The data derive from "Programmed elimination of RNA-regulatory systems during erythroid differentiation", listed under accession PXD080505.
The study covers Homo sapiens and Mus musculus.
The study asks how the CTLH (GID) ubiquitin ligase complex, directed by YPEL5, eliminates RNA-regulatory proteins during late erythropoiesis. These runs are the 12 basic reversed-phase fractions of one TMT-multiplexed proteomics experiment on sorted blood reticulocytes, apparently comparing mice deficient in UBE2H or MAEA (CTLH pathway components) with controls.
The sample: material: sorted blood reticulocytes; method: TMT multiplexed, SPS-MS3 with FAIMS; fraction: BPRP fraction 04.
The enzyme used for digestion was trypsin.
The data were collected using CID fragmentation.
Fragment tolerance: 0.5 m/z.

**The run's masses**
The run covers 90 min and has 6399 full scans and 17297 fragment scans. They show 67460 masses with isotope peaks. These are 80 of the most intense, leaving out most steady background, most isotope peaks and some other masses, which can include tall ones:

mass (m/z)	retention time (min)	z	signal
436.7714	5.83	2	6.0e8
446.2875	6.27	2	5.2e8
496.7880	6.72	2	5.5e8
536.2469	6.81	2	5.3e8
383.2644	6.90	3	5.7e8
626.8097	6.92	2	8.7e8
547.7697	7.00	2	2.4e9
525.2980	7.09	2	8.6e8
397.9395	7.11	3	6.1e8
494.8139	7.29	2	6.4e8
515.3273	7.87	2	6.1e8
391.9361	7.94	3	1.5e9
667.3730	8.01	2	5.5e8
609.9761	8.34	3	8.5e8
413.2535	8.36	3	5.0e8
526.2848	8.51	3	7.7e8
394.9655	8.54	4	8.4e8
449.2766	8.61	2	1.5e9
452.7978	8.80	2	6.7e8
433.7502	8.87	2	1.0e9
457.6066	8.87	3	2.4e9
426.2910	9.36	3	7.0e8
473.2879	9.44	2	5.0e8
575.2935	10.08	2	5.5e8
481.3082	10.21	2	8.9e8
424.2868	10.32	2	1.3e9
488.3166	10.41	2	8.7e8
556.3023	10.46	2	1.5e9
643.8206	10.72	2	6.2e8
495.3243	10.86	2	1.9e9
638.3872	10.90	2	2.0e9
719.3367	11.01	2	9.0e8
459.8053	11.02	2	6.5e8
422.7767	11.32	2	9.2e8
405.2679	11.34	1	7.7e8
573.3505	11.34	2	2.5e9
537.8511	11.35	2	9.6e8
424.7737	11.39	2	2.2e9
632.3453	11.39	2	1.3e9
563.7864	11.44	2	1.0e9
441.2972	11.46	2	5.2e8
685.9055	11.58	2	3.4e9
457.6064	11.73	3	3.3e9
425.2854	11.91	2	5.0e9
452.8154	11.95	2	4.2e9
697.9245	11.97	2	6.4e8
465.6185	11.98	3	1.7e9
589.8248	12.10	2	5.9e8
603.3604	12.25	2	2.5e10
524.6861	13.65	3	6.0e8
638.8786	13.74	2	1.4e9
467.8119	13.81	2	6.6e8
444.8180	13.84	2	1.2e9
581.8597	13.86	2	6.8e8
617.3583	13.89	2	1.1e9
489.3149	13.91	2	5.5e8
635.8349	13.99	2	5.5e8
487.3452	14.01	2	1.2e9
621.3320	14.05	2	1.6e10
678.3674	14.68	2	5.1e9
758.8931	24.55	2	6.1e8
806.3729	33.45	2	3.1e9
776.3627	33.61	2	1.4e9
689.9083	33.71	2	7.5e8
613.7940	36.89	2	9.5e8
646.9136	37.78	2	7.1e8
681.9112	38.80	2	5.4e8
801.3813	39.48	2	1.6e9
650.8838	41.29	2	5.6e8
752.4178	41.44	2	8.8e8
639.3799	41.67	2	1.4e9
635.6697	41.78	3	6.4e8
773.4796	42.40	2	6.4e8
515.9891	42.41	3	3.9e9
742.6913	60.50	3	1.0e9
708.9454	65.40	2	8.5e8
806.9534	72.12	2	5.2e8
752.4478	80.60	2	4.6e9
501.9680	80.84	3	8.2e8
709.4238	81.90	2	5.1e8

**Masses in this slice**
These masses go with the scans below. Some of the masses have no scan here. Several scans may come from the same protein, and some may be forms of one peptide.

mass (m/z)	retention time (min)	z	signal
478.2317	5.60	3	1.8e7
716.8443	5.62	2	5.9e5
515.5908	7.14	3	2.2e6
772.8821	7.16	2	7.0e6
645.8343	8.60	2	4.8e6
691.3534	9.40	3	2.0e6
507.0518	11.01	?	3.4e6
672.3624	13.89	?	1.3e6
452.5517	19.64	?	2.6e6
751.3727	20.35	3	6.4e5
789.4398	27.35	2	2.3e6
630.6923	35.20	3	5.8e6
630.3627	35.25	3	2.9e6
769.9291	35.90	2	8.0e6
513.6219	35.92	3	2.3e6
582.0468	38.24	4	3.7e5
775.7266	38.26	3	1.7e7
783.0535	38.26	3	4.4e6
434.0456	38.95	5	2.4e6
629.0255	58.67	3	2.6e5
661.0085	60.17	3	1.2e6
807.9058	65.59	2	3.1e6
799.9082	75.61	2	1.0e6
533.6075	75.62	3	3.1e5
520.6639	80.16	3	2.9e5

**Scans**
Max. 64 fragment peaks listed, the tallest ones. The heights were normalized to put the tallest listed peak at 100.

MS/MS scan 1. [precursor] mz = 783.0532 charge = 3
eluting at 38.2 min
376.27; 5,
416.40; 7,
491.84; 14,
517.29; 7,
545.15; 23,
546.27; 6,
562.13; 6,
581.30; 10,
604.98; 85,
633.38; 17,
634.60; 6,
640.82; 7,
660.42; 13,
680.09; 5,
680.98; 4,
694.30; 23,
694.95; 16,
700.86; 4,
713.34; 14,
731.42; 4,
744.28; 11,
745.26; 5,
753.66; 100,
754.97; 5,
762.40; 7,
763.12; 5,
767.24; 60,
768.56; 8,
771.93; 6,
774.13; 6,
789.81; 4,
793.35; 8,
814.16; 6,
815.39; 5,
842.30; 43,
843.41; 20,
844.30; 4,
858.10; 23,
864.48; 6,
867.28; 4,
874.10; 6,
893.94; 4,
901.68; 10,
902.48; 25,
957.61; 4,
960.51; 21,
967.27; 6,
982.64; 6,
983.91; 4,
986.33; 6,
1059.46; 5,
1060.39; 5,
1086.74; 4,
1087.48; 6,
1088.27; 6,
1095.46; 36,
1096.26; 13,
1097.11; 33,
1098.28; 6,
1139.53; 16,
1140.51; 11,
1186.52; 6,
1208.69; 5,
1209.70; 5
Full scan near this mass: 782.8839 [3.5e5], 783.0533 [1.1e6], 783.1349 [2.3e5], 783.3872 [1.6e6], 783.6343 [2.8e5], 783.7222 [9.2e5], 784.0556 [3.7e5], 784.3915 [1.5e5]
Best candidate: (tmt)-GEEPAEPAEPEPTEAWK(tmt) + a sodium ion in place of a proton (+21.982 Da) (site open) - 0.90
Peak assignments: 376.27 -> y1; 633.38 -> y3; 762.40 -> y4; 960.51 -> y6; 1208.69 -> y8; 604.98 -> y8^2; 753.66 -> y11^2; 901.68 -> y14^2; 545.15 -> b3; 713.34 -> b5; 842.30 -> b6; 1139.53 -> b9; 694.30 -> b11^2; 793.35 -> b13^2; 858.10 -> b14^2; 660.42 -> y9-H2O^2; 517.29 -> a3; 546.27 -> b3 M+1; 843.41 -> b6 M+1; 1140.51 -> b9 M+1; 1209.70 -> y8 M+1

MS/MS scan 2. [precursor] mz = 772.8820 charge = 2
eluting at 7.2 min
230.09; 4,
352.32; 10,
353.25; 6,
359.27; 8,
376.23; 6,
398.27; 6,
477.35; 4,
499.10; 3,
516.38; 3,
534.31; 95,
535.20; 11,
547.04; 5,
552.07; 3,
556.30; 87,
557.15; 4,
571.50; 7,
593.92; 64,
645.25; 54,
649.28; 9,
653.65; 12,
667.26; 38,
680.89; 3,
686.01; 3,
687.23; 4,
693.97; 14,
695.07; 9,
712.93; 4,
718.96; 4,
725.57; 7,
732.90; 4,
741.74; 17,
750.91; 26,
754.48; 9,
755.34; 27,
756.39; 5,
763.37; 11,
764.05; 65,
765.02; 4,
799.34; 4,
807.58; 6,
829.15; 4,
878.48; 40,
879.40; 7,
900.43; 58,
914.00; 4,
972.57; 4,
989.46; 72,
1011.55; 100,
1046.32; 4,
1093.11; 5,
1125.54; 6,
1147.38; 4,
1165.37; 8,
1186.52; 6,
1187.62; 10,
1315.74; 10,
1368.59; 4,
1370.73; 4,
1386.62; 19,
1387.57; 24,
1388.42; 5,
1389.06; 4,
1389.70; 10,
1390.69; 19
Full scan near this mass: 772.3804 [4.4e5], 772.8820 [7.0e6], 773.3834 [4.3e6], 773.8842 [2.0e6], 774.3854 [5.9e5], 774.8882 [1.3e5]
Best candidate: (tmt)-EGNDATGDGTK(tmt) with a sodium ion in place of a proton (+21.982 Da); the site is not settled - 0.90
Peak assignments: 376.23 -> y1; 477.35 -> y2; 534.31 -> y3; 807.58 -> y6; 878.48 -> y7; 1186.52 -> y10; 593.92 -> y10^2; 359.27 -> b1; 667.26 -> b4; 1011.55 -> b8; 516.38 -> y3-H2O; 556.30 -> y9-H2O^2; 398.27 -> b2-H2O; 649.28 -> y4 or b4-H2O; 764.05 -> precursor-H2O^2; 535.20 -> y3 M+1

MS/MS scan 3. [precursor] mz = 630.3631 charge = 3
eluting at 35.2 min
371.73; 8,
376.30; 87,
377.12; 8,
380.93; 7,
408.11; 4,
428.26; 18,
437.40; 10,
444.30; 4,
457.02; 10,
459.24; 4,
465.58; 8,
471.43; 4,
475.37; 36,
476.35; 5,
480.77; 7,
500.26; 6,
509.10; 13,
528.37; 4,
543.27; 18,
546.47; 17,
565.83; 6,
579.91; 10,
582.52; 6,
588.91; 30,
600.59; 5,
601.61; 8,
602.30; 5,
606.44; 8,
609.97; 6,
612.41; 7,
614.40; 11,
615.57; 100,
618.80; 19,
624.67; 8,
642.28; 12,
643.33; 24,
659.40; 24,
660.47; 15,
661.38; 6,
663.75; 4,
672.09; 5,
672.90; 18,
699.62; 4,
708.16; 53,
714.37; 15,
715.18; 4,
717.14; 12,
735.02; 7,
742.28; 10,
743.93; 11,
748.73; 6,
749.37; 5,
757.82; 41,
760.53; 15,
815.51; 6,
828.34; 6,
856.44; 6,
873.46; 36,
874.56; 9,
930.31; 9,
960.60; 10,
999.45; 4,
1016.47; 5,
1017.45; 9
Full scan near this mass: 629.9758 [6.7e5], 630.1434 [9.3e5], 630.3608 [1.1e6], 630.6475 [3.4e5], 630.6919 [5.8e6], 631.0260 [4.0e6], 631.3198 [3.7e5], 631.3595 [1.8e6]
Best candidate: (tmt)-TQTVTISDT(-h2o)ANAVK(tmt) - 0.50 or (tmt)-TQTVTISD(-h2o)TANAVK(tmt) - 0.35
The fragments leave the site open.
Peak assignments (top candidate): 376.30 -> y1; 475.37 -> y2; 546.47 -> y3; 660.47 -> y4; 465.58 -> y7^2; 509.10 -> y8^2; 459.24 -> b2; 659.40 -> b4; 760.53 -> b5; 873.46 -> b6; 437.40 -> b6^2; 960.60 -> b7; 480.77 -> b7^2; 579.91 -> b9^2; 615.57 -> b10^2; 708.16 -> b12^2; 757.82 -> b13^2; 528.37 -> y3-H2O; 543.27 -> b3-NH3; 377.12 -> y1 M+1; 476.35 -> y2 M+1; 661.38 -> y4 M+1; 874.56 -> b6 M+1

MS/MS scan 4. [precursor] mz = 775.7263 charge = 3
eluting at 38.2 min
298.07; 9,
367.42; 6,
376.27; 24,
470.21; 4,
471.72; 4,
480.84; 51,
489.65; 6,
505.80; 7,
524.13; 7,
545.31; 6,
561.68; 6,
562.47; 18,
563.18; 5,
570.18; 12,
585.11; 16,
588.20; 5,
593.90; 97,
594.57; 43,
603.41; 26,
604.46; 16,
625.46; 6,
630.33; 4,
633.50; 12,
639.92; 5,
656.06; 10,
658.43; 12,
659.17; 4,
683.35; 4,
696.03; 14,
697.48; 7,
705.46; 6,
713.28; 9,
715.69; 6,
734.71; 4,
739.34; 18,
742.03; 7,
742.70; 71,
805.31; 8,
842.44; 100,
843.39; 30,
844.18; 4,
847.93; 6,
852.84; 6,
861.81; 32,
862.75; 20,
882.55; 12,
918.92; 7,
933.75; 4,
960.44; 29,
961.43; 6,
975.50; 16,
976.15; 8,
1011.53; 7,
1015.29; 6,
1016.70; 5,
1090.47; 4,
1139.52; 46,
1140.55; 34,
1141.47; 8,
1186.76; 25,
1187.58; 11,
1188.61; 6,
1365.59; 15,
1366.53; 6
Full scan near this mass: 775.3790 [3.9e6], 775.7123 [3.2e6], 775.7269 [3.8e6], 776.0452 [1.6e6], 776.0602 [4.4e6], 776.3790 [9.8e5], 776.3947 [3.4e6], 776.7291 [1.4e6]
Relative to scan 1, the neutral mass is about 21.98 Da lighter. Recurring here: scan 1's b5, b9, y1, y3 and y6. Shifted by that mass, divided by the ion's charge: that scan's b11^2 to 683.35, y8 to 1186.76, y8^2 to 593.90, y11^2 to 742.70.
Best candidate: (tmt)-GEEPAEPAEPEPTEAWK(tmt) - 0.99
Peak assignments: 376.27 -> y1; 562.47 -> y2; 633.50 -> y3; 960.44 -> y6; 480.84 -> y6^2; 1186.76 -> y8; 593.90 -> y8^2; 658.43 -> y9^2; 742.70 -> y11^2; 713.28 -> b5; 505.80 -> b8^2; 1139.52 -> b9; 570.18 -> b9^2; 1365.59 -> b11; 683.35 -> b11^2; 975.50 -> b16^2; 585.11 -> y8-H2O^2; 842.44 -> b6 or y13^2; 961.43 -> y6 M+1; 1140.55 -> b9 M+1; 1187.58 -> y8 M+1; 1366.53 -> b11 M+1

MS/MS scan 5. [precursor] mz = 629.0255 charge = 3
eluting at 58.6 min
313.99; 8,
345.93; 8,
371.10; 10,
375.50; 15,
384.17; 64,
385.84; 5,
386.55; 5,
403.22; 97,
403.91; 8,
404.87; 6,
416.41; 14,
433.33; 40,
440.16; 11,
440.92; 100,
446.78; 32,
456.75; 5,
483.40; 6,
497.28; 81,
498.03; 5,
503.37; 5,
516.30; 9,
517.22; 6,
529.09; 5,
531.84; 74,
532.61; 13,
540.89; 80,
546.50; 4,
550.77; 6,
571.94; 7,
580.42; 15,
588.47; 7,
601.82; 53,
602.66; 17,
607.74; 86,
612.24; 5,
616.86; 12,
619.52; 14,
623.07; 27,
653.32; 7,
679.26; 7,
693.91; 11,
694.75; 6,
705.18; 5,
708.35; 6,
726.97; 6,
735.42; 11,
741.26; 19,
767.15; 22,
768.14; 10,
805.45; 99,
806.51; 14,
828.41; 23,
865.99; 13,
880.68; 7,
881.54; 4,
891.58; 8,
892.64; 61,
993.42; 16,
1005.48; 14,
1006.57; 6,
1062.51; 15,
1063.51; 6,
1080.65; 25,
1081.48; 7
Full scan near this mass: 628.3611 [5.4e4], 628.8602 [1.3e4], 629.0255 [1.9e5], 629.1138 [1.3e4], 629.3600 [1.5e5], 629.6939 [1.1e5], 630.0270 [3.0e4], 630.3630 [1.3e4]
Best candidate: (tmt)-ADLTHLLSPQM(ox)GK(tmt) - 0.99
Peak assignments: 433.33 -> y2; 580.42 -> y3; 708.35 -> y4; 805.45 -> y5; 403.22 -> y5^2; 892.64 -> y6; 446.78 -> y6^2; 1005.48 -> y7; 503.37 -> y7^2; 735.42 -> y11^2; 384.17 -> b5^2; 880.68 -> b6; 440.92 -> b6^2; 993.42 -> b7; 497.28 -> b7^2; 1080.65 -> b8; 540.89 -> b8^2; 653.32 -> b10^2; 619.52 -> y9-H2O^2; 531.84 -> b8-H2O^2; 416.41 -> b2 or y2-NH3; 623.07 -> precursor-H2O^3; 806.51 -> y5 M+1; 881.54 -> b6 M+1; 1006.57 -> y7 M+1; 1081.48 -> b8 M+1

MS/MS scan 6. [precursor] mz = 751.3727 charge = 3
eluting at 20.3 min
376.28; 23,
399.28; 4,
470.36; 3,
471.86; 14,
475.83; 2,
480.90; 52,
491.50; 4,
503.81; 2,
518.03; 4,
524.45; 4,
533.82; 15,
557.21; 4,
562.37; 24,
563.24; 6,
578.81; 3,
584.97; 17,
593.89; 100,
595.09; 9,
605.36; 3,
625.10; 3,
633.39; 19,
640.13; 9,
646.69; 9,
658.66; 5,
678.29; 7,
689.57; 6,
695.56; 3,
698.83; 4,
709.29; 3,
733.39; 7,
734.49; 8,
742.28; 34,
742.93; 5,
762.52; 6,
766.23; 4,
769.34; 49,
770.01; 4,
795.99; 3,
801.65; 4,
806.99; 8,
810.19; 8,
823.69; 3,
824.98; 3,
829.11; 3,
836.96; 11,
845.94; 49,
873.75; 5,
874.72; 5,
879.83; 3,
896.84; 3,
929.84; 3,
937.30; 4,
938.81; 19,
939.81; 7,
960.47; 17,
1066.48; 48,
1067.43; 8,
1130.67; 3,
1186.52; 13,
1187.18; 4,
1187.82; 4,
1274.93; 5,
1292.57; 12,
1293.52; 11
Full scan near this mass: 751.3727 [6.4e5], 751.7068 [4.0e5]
Against scan 4, the neutral mass is about 73.06 Da lighter. The peaks in common include that scan's y1, y2, y3, y6, y6^2, y8, y8^2 and y11^2. Moved by the same mass, divided by the ion's charge: scan 4's b9 to 1066.48 (b10 here), b9^2 to 533.82 (b10^2 here), b11 to 1292.57 (b12 here), b11^2 to 646.69 (b12^2 here), b16^2 to 938.81 (b17^2 here).
Best candidate: RGEEPAEPAEPEPTEAWK(tmt) - 0.99
Peak assignments: 376.28 -> y1; 562.37 -> y2; 633.39 -> y3; 762.52 -> y4; 960.47 -> y6; 480.90 -> y6^2; 1186.52 -> y8; 593.89 -> y8^2; 742.28 -> y11^2; 806.99 -> y12^2; 769.34 -> b7; 1066.48 -> b10; 533.82 -> b10^2; 1292.57 -> b12; 646.69 -> b12^2; 810.19 -> b15^2; 845.94 -> b16^2; 938.81 -> b17^2; 836.96 -> b16-H2O^2; 563.24 -> y2 M+1; 1067.43 -> b10 M+1; 1293.52 -> b12 M+1

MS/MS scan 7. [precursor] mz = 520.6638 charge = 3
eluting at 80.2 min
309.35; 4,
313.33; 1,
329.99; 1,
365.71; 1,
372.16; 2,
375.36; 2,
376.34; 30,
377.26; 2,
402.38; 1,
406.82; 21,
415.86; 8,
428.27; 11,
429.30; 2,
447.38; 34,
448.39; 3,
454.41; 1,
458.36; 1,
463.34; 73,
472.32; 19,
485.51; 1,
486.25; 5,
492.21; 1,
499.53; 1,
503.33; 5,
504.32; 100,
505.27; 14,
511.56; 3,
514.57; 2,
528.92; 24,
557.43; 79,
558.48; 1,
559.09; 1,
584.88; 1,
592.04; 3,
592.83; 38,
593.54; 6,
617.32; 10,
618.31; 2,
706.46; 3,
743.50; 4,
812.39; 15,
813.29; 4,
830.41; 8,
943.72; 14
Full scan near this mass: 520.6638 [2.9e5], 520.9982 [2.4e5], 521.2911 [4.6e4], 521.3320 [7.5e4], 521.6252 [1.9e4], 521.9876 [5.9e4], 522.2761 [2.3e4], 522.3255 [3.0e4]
Best candidate: (tmt)-TAIDLSLLGAK(tmt) - 0.99
Peak assignments: 376.34 -> y1; 447.38 -> y2; 504.32 -> y3; 617.32 -> y4; 309.35 -> y4^2; 743.50 -> b5; 830.41 -> b6; 415.86 -> b6^2; 943.72 -> b7; 472.32 -> b7^2; 528.92 -> b8^2; 557.43 -> b9^2; 592.83 -> b10^2; 812.39 -> b6-H2O; 406.82 -> b6-H2O^2; 463.34 -> b7-H2O^2; 377.26 -> y1 M+1; 448.39 -> y2 M+1; 505.27 -> y3 M+1; 618.31 -> y4 M+1; 813.29 -> b6-H2O M+1

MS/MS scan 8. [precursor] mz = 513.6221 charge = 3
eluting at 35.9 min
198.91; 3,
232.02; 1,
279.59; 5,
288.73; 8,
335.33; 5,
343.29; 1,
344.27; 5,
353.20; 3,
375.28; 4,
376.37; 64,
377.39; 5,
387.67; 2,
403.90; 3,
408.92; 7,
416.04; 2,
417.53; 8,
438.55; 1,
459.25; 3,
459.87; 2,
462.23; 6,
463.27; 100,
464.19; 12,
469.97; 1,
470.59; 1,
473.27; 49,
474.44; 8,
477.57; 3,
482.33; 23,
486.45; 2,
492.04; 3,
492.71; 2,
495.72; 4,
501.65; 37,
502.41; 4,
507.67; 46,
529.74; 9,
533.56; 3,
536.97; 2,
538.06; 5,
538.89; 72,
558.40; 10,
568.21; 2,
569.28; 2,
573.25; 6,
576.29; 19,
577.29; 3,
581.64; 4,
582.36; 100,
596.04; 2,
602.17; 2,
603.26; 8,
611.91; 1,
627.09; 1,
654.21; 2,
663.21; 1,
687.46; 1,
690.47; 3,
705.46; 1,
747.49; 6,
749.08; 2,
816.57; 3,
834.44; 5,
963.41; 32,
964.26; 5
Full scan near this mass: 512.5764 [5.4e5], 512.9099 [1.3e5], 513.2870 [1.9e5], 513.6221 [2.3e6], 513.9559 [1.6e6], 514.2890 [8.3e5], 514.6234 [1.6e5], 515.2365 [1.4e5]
Best candidate: (tmt)-IMESGSELSK(tmt) - 0.99
Peak assignments: 376.37 -> y1; 463.27 -> y2; 576.29 -> y3; 288.73 -> y3^2; 353.20 -> y4^2; 603.26 -> b3; 690.47 -> b4; 747.49 -> b5; 834.44 -> b6; 963.41 -> b7; 482.33 -> b7^2; 538.89 -> b8^2; 582.36 -> b9^2; 558.40 -> y3-H2O; 473.27 -> b7-H2O^2; 529.74 -> b8-H2O^2; 507.67 -> precursor-H2O^3; 377.39 -> y1 M+1; 464.19 -> y2 M+1; 577.29 -> y3 M+1; 964.26 -> b7 M+1

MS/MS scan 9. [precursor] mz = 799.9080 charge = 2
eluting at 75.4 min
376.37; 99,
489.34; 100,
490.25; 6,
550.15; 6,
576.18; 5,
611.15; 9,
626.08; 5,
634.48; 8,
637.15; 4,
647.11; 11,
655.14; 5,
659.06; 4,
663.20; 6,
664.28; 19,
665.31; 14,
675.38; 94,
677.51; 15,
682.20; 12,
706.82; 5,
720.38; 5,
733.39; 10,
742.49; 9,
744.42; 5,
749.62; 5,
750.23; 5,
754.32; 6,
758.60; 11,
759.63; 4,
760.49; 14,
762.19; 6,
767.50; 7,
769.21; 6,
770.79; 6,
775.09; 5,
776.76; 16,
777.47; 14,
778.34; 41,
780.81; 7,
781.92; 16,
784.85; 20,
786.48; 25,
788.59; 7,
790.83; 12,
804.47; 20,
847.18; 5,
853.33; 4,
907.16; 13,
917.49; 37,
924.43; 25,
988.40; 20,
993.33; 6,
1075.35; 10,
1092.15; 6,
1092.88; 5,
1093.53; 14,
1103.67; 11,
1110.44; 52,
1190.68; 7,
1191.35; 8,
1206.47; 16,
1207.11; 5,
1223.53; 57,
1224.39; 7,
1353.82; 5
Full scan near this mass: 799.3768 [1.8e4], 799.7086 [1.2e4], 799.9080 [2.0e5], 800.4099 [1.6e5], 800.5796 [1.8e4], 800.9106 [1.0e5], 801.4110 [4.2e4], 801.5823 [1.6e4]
Best candidate: MNYSDAIEWLK(tmt) - 0.99
Peak assignments: 376.37 -> y1; 489.34 -> y2; 675.38 -> y3; 804.47 -> y4; 917.49 -> y5; 1103.67 -> y7; 1190.68 -> y8; 1353.82 -> y9; 677.51 -> y9^2; 611.15 -> b5; 682.20 -> b6; 924.43 -> b8; 1110.44 -> b9; 1223.53 -> b10; 786.48 -> y4-H2O; 664.28 -> b6-H2O; 778.34 -> b7-NH3; 1206.47 -> b10-NH3; 790.83 -> precursor-H2O^2; 490.25 -> y2 M+1; 1224.39 -> b10 M+1

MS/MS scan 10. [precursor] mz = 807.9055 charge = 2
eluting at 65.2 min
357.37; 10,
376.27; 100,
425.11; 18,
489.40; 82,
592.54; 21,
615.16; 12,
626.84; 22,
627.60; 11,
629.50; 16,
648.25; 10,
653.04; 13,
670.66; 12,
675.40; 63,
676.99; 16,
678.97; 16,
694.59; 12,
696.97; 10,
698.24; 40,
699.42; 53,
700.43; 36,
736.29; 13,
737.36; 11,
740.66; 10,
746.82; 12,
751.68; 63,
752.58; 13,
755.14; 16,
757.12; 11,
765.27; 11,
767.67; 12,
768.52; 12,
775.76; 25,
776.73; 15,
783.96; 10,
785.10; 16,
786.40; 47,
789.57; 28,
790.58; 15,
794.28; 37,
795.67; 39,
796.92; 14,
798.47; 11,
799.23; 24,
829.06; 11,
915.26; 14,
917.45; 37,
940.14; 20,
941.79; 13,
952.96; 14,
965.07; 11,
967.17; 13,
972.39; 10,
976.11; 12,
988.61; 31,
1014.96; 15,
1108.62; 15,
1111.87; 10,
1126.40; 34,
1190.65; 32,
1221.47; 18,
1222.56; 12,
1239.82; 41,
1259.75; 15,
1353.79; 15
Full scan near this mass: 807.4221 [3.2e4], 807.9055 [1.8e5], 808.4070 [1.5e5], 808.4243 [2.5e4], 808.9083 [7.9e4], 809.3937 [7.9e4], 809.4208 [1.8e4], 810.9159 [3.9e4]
Relative to scan 9, this peptide measures about 15.99 Da heavier. The peaks in common include that scan's y1, y2, y3, y5, y8 and y9. Shifted by that mass: scan 9's b6 to 698.24, b9 to 1126.40.
Best candidate: M(ox)NYSDAIEWLK(tmt) - 0.99
Peak assignments: 376.27 -> y1; 489.40 -> y2; 675.40 -> y3; 917.45 -> y5; 988.61 -> y6; 1190.65 -> y8; 1353.79 -> y9; 425.11 -> b3; 698.24 -> b6; 1126.40 -> b9; 794.28 -> b7-NH3; 1221.47 -> b10-H2O; 1222.56 -> b10-H2O M+1

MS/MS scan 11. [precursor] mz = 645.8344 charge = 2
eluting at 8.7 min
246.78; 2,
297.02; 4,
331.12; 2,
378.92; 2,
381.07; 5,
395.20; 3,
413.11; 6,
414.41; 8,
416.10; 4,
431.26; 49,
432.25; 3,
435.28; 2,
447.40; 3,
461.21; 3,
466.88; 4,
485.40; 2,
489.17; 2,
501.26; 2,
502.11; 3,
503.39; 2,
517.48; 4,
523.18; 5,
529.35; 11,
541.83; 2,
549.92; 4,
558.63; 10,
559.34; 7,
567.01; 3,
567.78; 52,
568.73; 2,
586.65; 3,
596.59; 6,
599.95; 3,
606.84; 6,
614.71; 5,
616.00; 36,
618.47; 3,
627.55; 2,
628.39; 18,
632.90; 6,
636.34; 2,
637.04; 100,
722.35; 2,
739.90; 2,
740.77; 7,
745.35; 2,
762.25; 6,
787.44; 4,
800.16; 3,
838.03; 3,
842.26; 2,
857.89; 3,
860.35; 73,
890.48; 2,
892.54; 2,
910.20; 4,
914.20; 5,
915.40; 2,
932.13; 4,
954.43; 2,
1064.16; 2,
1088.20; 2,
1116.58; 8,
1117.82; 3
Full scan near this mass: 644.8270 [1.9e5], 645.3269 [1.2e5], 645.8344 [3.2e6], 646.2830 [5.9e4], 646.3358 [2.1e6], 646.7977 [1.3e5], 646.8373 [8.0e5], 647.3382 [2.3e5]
Best candidate: (tmt)-EGIPPDQQR with a sodium ion in place of a proton (+21.982 Da); the site is not settled - 0.90
Peak assignments: 431.26 -> y3; 567.78 -> y4; 762.25 -> y6; 416.10 -> b2; 529.35 -> b3; 860.35 -> b6; 1116.58 -> b8; 413.11 -> y3-H2O; 842.26 -> b6-H2O; 637.04 -> precursor-H2O^2; 432.25 -> y3 M+1; 568.73 -> y4 M+1

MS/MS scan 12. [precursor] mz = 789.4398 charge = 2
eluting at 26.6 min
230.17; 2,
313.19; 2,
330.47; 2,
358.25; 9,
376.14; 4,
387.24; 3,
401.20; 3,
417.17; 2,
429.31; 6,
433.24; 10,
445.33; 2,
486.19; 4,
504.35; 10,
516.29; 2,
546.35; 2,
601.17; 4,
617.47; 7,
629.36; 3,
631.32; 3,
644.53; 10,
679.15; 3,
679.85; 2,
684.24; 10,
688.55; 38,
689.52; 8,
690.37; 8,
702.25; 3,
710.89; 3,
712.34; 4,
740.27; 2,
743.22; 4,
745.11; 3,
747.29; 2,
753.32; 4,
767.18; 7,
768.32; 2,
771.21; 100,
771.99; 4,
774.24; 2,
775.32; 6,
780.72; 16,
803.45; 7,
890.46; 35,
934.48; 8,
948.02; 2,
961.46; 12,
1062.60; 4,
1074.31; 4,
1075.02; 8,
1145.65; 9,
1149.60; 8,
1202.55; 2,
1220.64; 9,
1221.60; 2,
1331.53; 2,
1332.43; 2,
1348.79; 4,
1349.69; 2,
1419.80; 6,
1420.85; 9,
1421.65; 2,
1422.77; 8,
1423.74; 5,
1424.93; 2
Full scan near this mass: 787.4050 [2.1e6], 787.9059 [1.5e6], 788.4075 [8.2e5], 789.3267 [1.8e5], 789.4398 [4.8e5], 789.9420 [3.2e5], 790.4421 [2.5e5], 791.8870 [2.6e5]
Best candidate: (tmt)-QASQMDALAGK(tmt) - 0.99
Peak assignments: 433.24 -> y2; 504.35 -> y3; 617.47 -> y4; 688.55 -> y5; 803.45 -> y6; 934.48 -> y7; 1062.60 -> y8; 1149.60 -> y9; 1220.64 -> y10; 358.25 -> b1; 429.31 -> b2; 516.29 -> b3; 644.53 -> b4; 775.32 -> b5; 890.46 -> b6; 961.46 -> b7; 1145.65 -> b9; 1202.55 -> b10; 401.20 -> a2; 780.72 -> precursor-H2O^2; 689.52 -> y5 M+1; 1221.60 -> y10 M+1

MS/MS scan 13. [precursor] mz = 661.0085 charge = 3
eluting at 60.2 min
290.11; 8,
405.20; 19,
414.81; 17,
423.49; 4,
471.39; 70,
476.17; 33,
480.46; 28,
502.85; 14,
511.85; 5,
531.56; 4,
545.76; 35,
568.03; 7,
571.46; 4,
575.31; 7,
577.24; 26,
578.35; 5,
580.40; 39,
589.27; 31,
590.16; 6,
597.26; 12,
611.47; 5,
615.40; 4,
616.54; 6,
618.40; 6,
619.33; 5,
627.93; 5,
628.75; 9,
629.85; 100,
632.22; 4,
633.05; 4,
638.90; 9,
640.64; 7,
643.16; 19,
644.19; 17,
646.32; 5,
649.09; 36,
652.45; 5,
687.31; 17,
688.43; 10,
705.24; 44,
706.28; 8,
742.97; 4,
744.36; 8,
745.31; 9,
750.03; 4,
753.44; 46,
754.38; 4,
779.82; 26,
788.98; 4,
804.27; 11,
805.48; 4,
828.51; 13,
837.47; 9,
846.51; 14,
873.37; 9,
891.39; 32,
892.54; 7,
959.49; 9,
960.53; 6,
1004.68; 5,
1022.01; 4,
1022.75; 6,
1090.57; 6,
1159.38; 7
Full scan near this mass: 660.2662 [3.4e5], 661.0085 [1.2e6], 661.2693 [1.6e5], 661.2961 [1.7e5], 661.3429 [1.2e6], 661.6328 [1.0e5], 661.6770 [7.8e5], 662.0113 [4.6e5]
Best candidate: (tmt)-TVSDLTLMSVQTADDR - 0.99
Peak assignments: 290.11 -> y2; 405.20 -> y3; 476.17 -> y4; 577.24 -> y5; 705.24 -> y6; 804.27 -> y7; 891.39 -> y8; 511.85 -> y9^2; 632.22 -> b4; 745.31 -> b5; 959.49 -> b7; 480.46 -> b7^2; 1090.57 -> b8; 545.76 -> b8^2; 589.27 -> b9^2; 638.90 -> b10^2; 753.44 -> b12^2; 788.98 -> b13^2; 687.31 -> y6-H2O; 873.37 -> y8-H2O; 502.85 -> y9-H2O^2; 828.51 -> b6-H2O; 580.40 -> b9-H2O^2; 629.85 -> b10-H2O^2; 744.36 -> b12-H2O^2; 779.82 -> b13-H2O^2; 837.47 -> b14-H2O^2; 846.51 -> b6 or b14^2; 578.35 -> y5 M+1; 688.43 -> y6-H2O M+1; 706.28 -> y6 M+1; 892.54 -> y8 M+1; 960.53 -> b7 M+1

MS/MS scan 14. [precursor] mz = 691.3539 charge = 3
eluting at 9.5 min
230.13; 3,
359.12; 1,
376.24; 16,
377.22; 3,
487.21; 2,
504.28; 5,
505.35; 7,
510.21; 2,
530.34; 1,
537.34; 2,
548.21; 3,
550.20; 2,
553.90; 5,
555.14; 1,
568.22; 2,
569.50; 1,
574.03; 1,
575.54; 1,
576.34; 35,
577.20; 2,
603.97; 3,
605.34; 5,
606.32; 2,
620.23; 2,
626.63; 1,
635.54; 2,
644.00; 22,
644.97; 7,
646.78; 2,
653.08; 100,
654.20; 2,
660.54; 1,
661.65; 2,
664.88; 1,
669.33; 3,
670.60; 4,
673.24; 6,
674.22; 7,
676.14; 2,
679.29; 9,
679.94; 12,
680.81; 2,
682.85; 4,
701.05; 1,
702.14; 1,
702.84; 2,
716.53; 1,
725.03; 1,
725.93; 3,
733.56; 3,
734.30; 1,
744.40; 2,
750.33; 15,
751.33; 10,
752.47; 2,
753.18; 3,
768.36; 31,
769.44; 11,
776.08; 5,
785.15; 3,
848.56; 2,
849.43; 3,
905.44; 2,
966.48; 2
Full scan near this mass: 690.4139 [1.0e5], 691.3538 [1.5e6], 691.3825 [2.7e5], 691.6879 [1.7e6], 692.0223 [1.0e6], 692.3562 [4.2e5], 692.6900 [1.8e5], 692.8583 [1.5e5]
Best candidate: THTEVTVPTSNGDQTQK(tmt) - 0.99
Peak assignments: 376.24 -> y1; 504.28 -> y2; 605.34 -> y3; 848.56 -> y5; 905.44 -> y6; 510.21 -> y7^2; 553.90 -> y8^2; 653.08 -> y10^2; 568.22 -> b5; 669.33 -> b6; 768.36 -> b7; 966.48 -> b9; 644.00 -> y10-H2O^2; 750.33 -> b7-H2O; 377.22 -> y1 M+1; 606.32 -> y3 M+1; 769.44 -> b7 M+1

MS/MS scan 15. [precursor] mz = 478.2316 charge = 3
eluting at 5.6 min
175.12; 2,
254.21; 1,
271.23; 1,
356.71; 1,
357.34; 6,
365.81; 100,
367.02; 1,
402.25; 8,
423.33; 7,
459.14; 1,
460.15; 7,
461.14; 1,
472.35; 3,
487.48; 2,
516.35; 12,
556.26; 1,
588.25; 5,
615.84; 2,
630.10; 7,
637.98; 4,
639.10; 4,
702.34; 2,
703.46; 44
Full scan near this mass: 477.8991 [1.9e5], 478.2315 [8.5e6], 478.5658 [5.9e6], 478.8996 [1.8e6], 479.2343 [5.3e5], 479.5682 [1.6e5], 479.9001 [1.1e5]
Best candidate: (tmt)-GDGEDNRPGMR - 0.99
Peak assignments: 460.15 -> y4; 365.81 -> y6^2; 423.33 -> y7^2; 516.35 -> y9^2; 402.25 -> b2; 588.25 -> b4; 703.46 -> b5; 630.10 -> b10^2; 472.35 -> precursor-H2O^3; 461.14 -> y4 M+1

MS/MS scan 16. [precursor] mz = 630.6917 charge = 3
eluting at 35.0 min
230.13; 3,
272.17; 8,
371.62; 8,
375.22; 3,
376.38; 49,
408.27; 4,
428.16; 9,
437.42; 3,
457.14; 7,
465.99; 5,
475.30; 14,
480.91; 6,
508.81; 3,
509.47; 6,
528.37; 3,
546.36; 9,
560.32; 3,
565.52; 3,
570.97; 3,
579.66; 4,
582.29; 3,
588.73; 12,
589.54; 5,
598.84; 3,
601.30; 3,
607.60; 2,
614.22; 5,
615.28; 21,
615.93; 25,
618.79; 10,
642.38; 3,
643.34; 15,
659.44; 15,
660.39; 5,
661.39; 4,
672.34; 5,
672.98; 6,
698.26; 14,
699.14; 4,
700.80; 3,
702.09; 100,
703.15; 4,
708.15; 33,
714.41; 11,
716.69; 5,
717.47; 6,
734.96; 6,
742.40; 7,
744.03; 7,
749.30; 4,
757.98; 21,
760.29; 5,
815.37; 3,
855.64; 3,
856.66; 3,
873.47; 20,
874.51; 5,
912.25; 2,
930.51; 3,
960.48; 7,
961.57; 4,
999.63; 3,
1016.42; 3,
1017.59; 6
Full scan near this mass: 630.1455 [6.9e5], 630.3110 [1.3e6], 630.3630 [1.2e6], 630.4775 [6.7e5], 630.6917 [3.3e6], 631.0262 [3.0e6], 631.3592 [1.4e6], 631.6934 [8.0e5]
Best candidate: (tmt)-TQTVTISDTAN(-nh3)AVK(tmt) - 0.70
Peak assignments: 376.38 -> y1; 475.30 -> y2; 546.36 -> y3; 643.34 -> y4; 714.41 -> y5; 815.37 -> y6; 930.51 -> y7; 1017.59 -> y8; 560.32 -> b3; 659.44 -> b4; 873.47 -> b6; 960.48 -> b7; 588.73 -> b9^2; 708.15 -> b12^2; 757.98 -> b13^2; 528.37 -> y3-H2O; 642.38 -> b4-NH3; 742.40 -> b5-H2O; 615.28 -> b10-H2O^2; 660.39 -> b4 M+1; 874.51 -> b6 M+1; 961.57 -> b7 M+1

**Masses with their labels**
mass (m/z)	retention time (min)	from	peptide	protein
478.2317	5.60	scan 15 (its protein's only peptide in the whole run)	(tmt)-GDGEDNRPGMR	Mkln1 (rests on one peptide)
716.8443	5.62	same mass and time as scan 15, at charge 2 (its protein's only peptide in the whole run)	(tmt)-GDGEDNRPGMR	Mkln1 (rests on one peptide)
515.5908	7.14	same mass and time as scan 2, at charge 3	(tmt)-EGNDATGDGTK(tmt) with a sodium ion in place of a proton (+21.982 Da); the site is not settled	Nars1
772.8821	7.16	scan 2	(tmt)-EGNDATGDGTK(tmt) plus a sodium ion in place of a proton (+21.982 Da), site not determined	Nars1
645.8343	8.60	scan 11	(tmt)-EGIPPDQQR plus a sodium ion in place of a proton (+21.982 Da), site not determined	Rps27a (or a close relative)
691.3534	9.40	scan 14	THTEVTVPTSNGDQTQK(tmt)	Epb41
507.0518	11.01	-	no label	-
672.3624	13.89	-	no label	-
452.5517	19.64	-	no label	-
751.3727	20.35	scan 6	RGEEPAEPAEPEPTEAWK(tmt)	Epb41
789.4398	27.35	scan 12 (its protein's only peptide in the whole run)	(tmt)-QASQMDALAGK(tmt)	Ackr1 (rests on one peptide)
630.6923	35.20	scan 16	(tmt)-TQTVTISDTAN(-nh3)AVK(tmt) (uncertain)	Epb41, if the peptide is right
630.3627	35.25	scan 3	(tmt)-TQTVTISDT(-h2o)ANAVK(tmt) (site uncertain)	Epb41
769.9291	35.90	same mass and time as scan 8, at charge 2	(tmt)-IMESGSELSK(tmt)	Cnot9
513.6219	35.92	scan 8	(tmt)-IMESGSELSK(tmt)	Cnot9
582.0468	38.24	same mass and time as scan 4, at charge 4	(tmt)-GEEPAEPAEPEPTEAWK(tmt)	Epb41
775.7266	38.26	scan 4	(tmt)-GEEPAEPAEPEPTEAWK(tmt)	Epb41
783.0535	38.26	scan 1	(tmt)-GEEPAEPAEPEPTEAWK(tmt) with a sodium ion in place of a proton (+21.982 Da); the site is not settled	Epb41
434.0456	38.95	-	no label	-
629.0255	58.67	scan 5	(tmt)-ADLTHLLSPQM(ox)GK(tmt)	Xpo4
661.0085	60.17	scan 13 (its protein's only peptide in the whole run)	(tmt)-TVSDLTLMSVQTADDR	Inpp5b (rests on one peptide)
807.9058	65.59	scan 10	M(ox)NYSDAIEWLK(tmt)	Nars1
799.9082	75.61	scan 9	MNYSDAIEWLK(tmt)	Nars1
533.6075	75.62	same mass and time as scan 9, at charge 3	MNYSDAIEWLK(tmt)	Nars1
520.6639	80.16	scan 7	(tmt)-TAIDLSLLGAK(tmt)	Mical3

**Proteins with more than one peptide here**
- Scans 1, 3, 4, 6 and 14: 4 peptides of Protein 4.1 (Epb41, P48193). These scans cover residues 592-609, 613-629 and 728-741 of its 858 residues. Scan 16 may belong here too.
- Scans 2, 9 and 10: 2 peptides of Asparagine--tRNA ligase, cytoplasmic (Nars1, Q8BP47). These scans cover residues 23-33 and 402-412 of its 559 residues.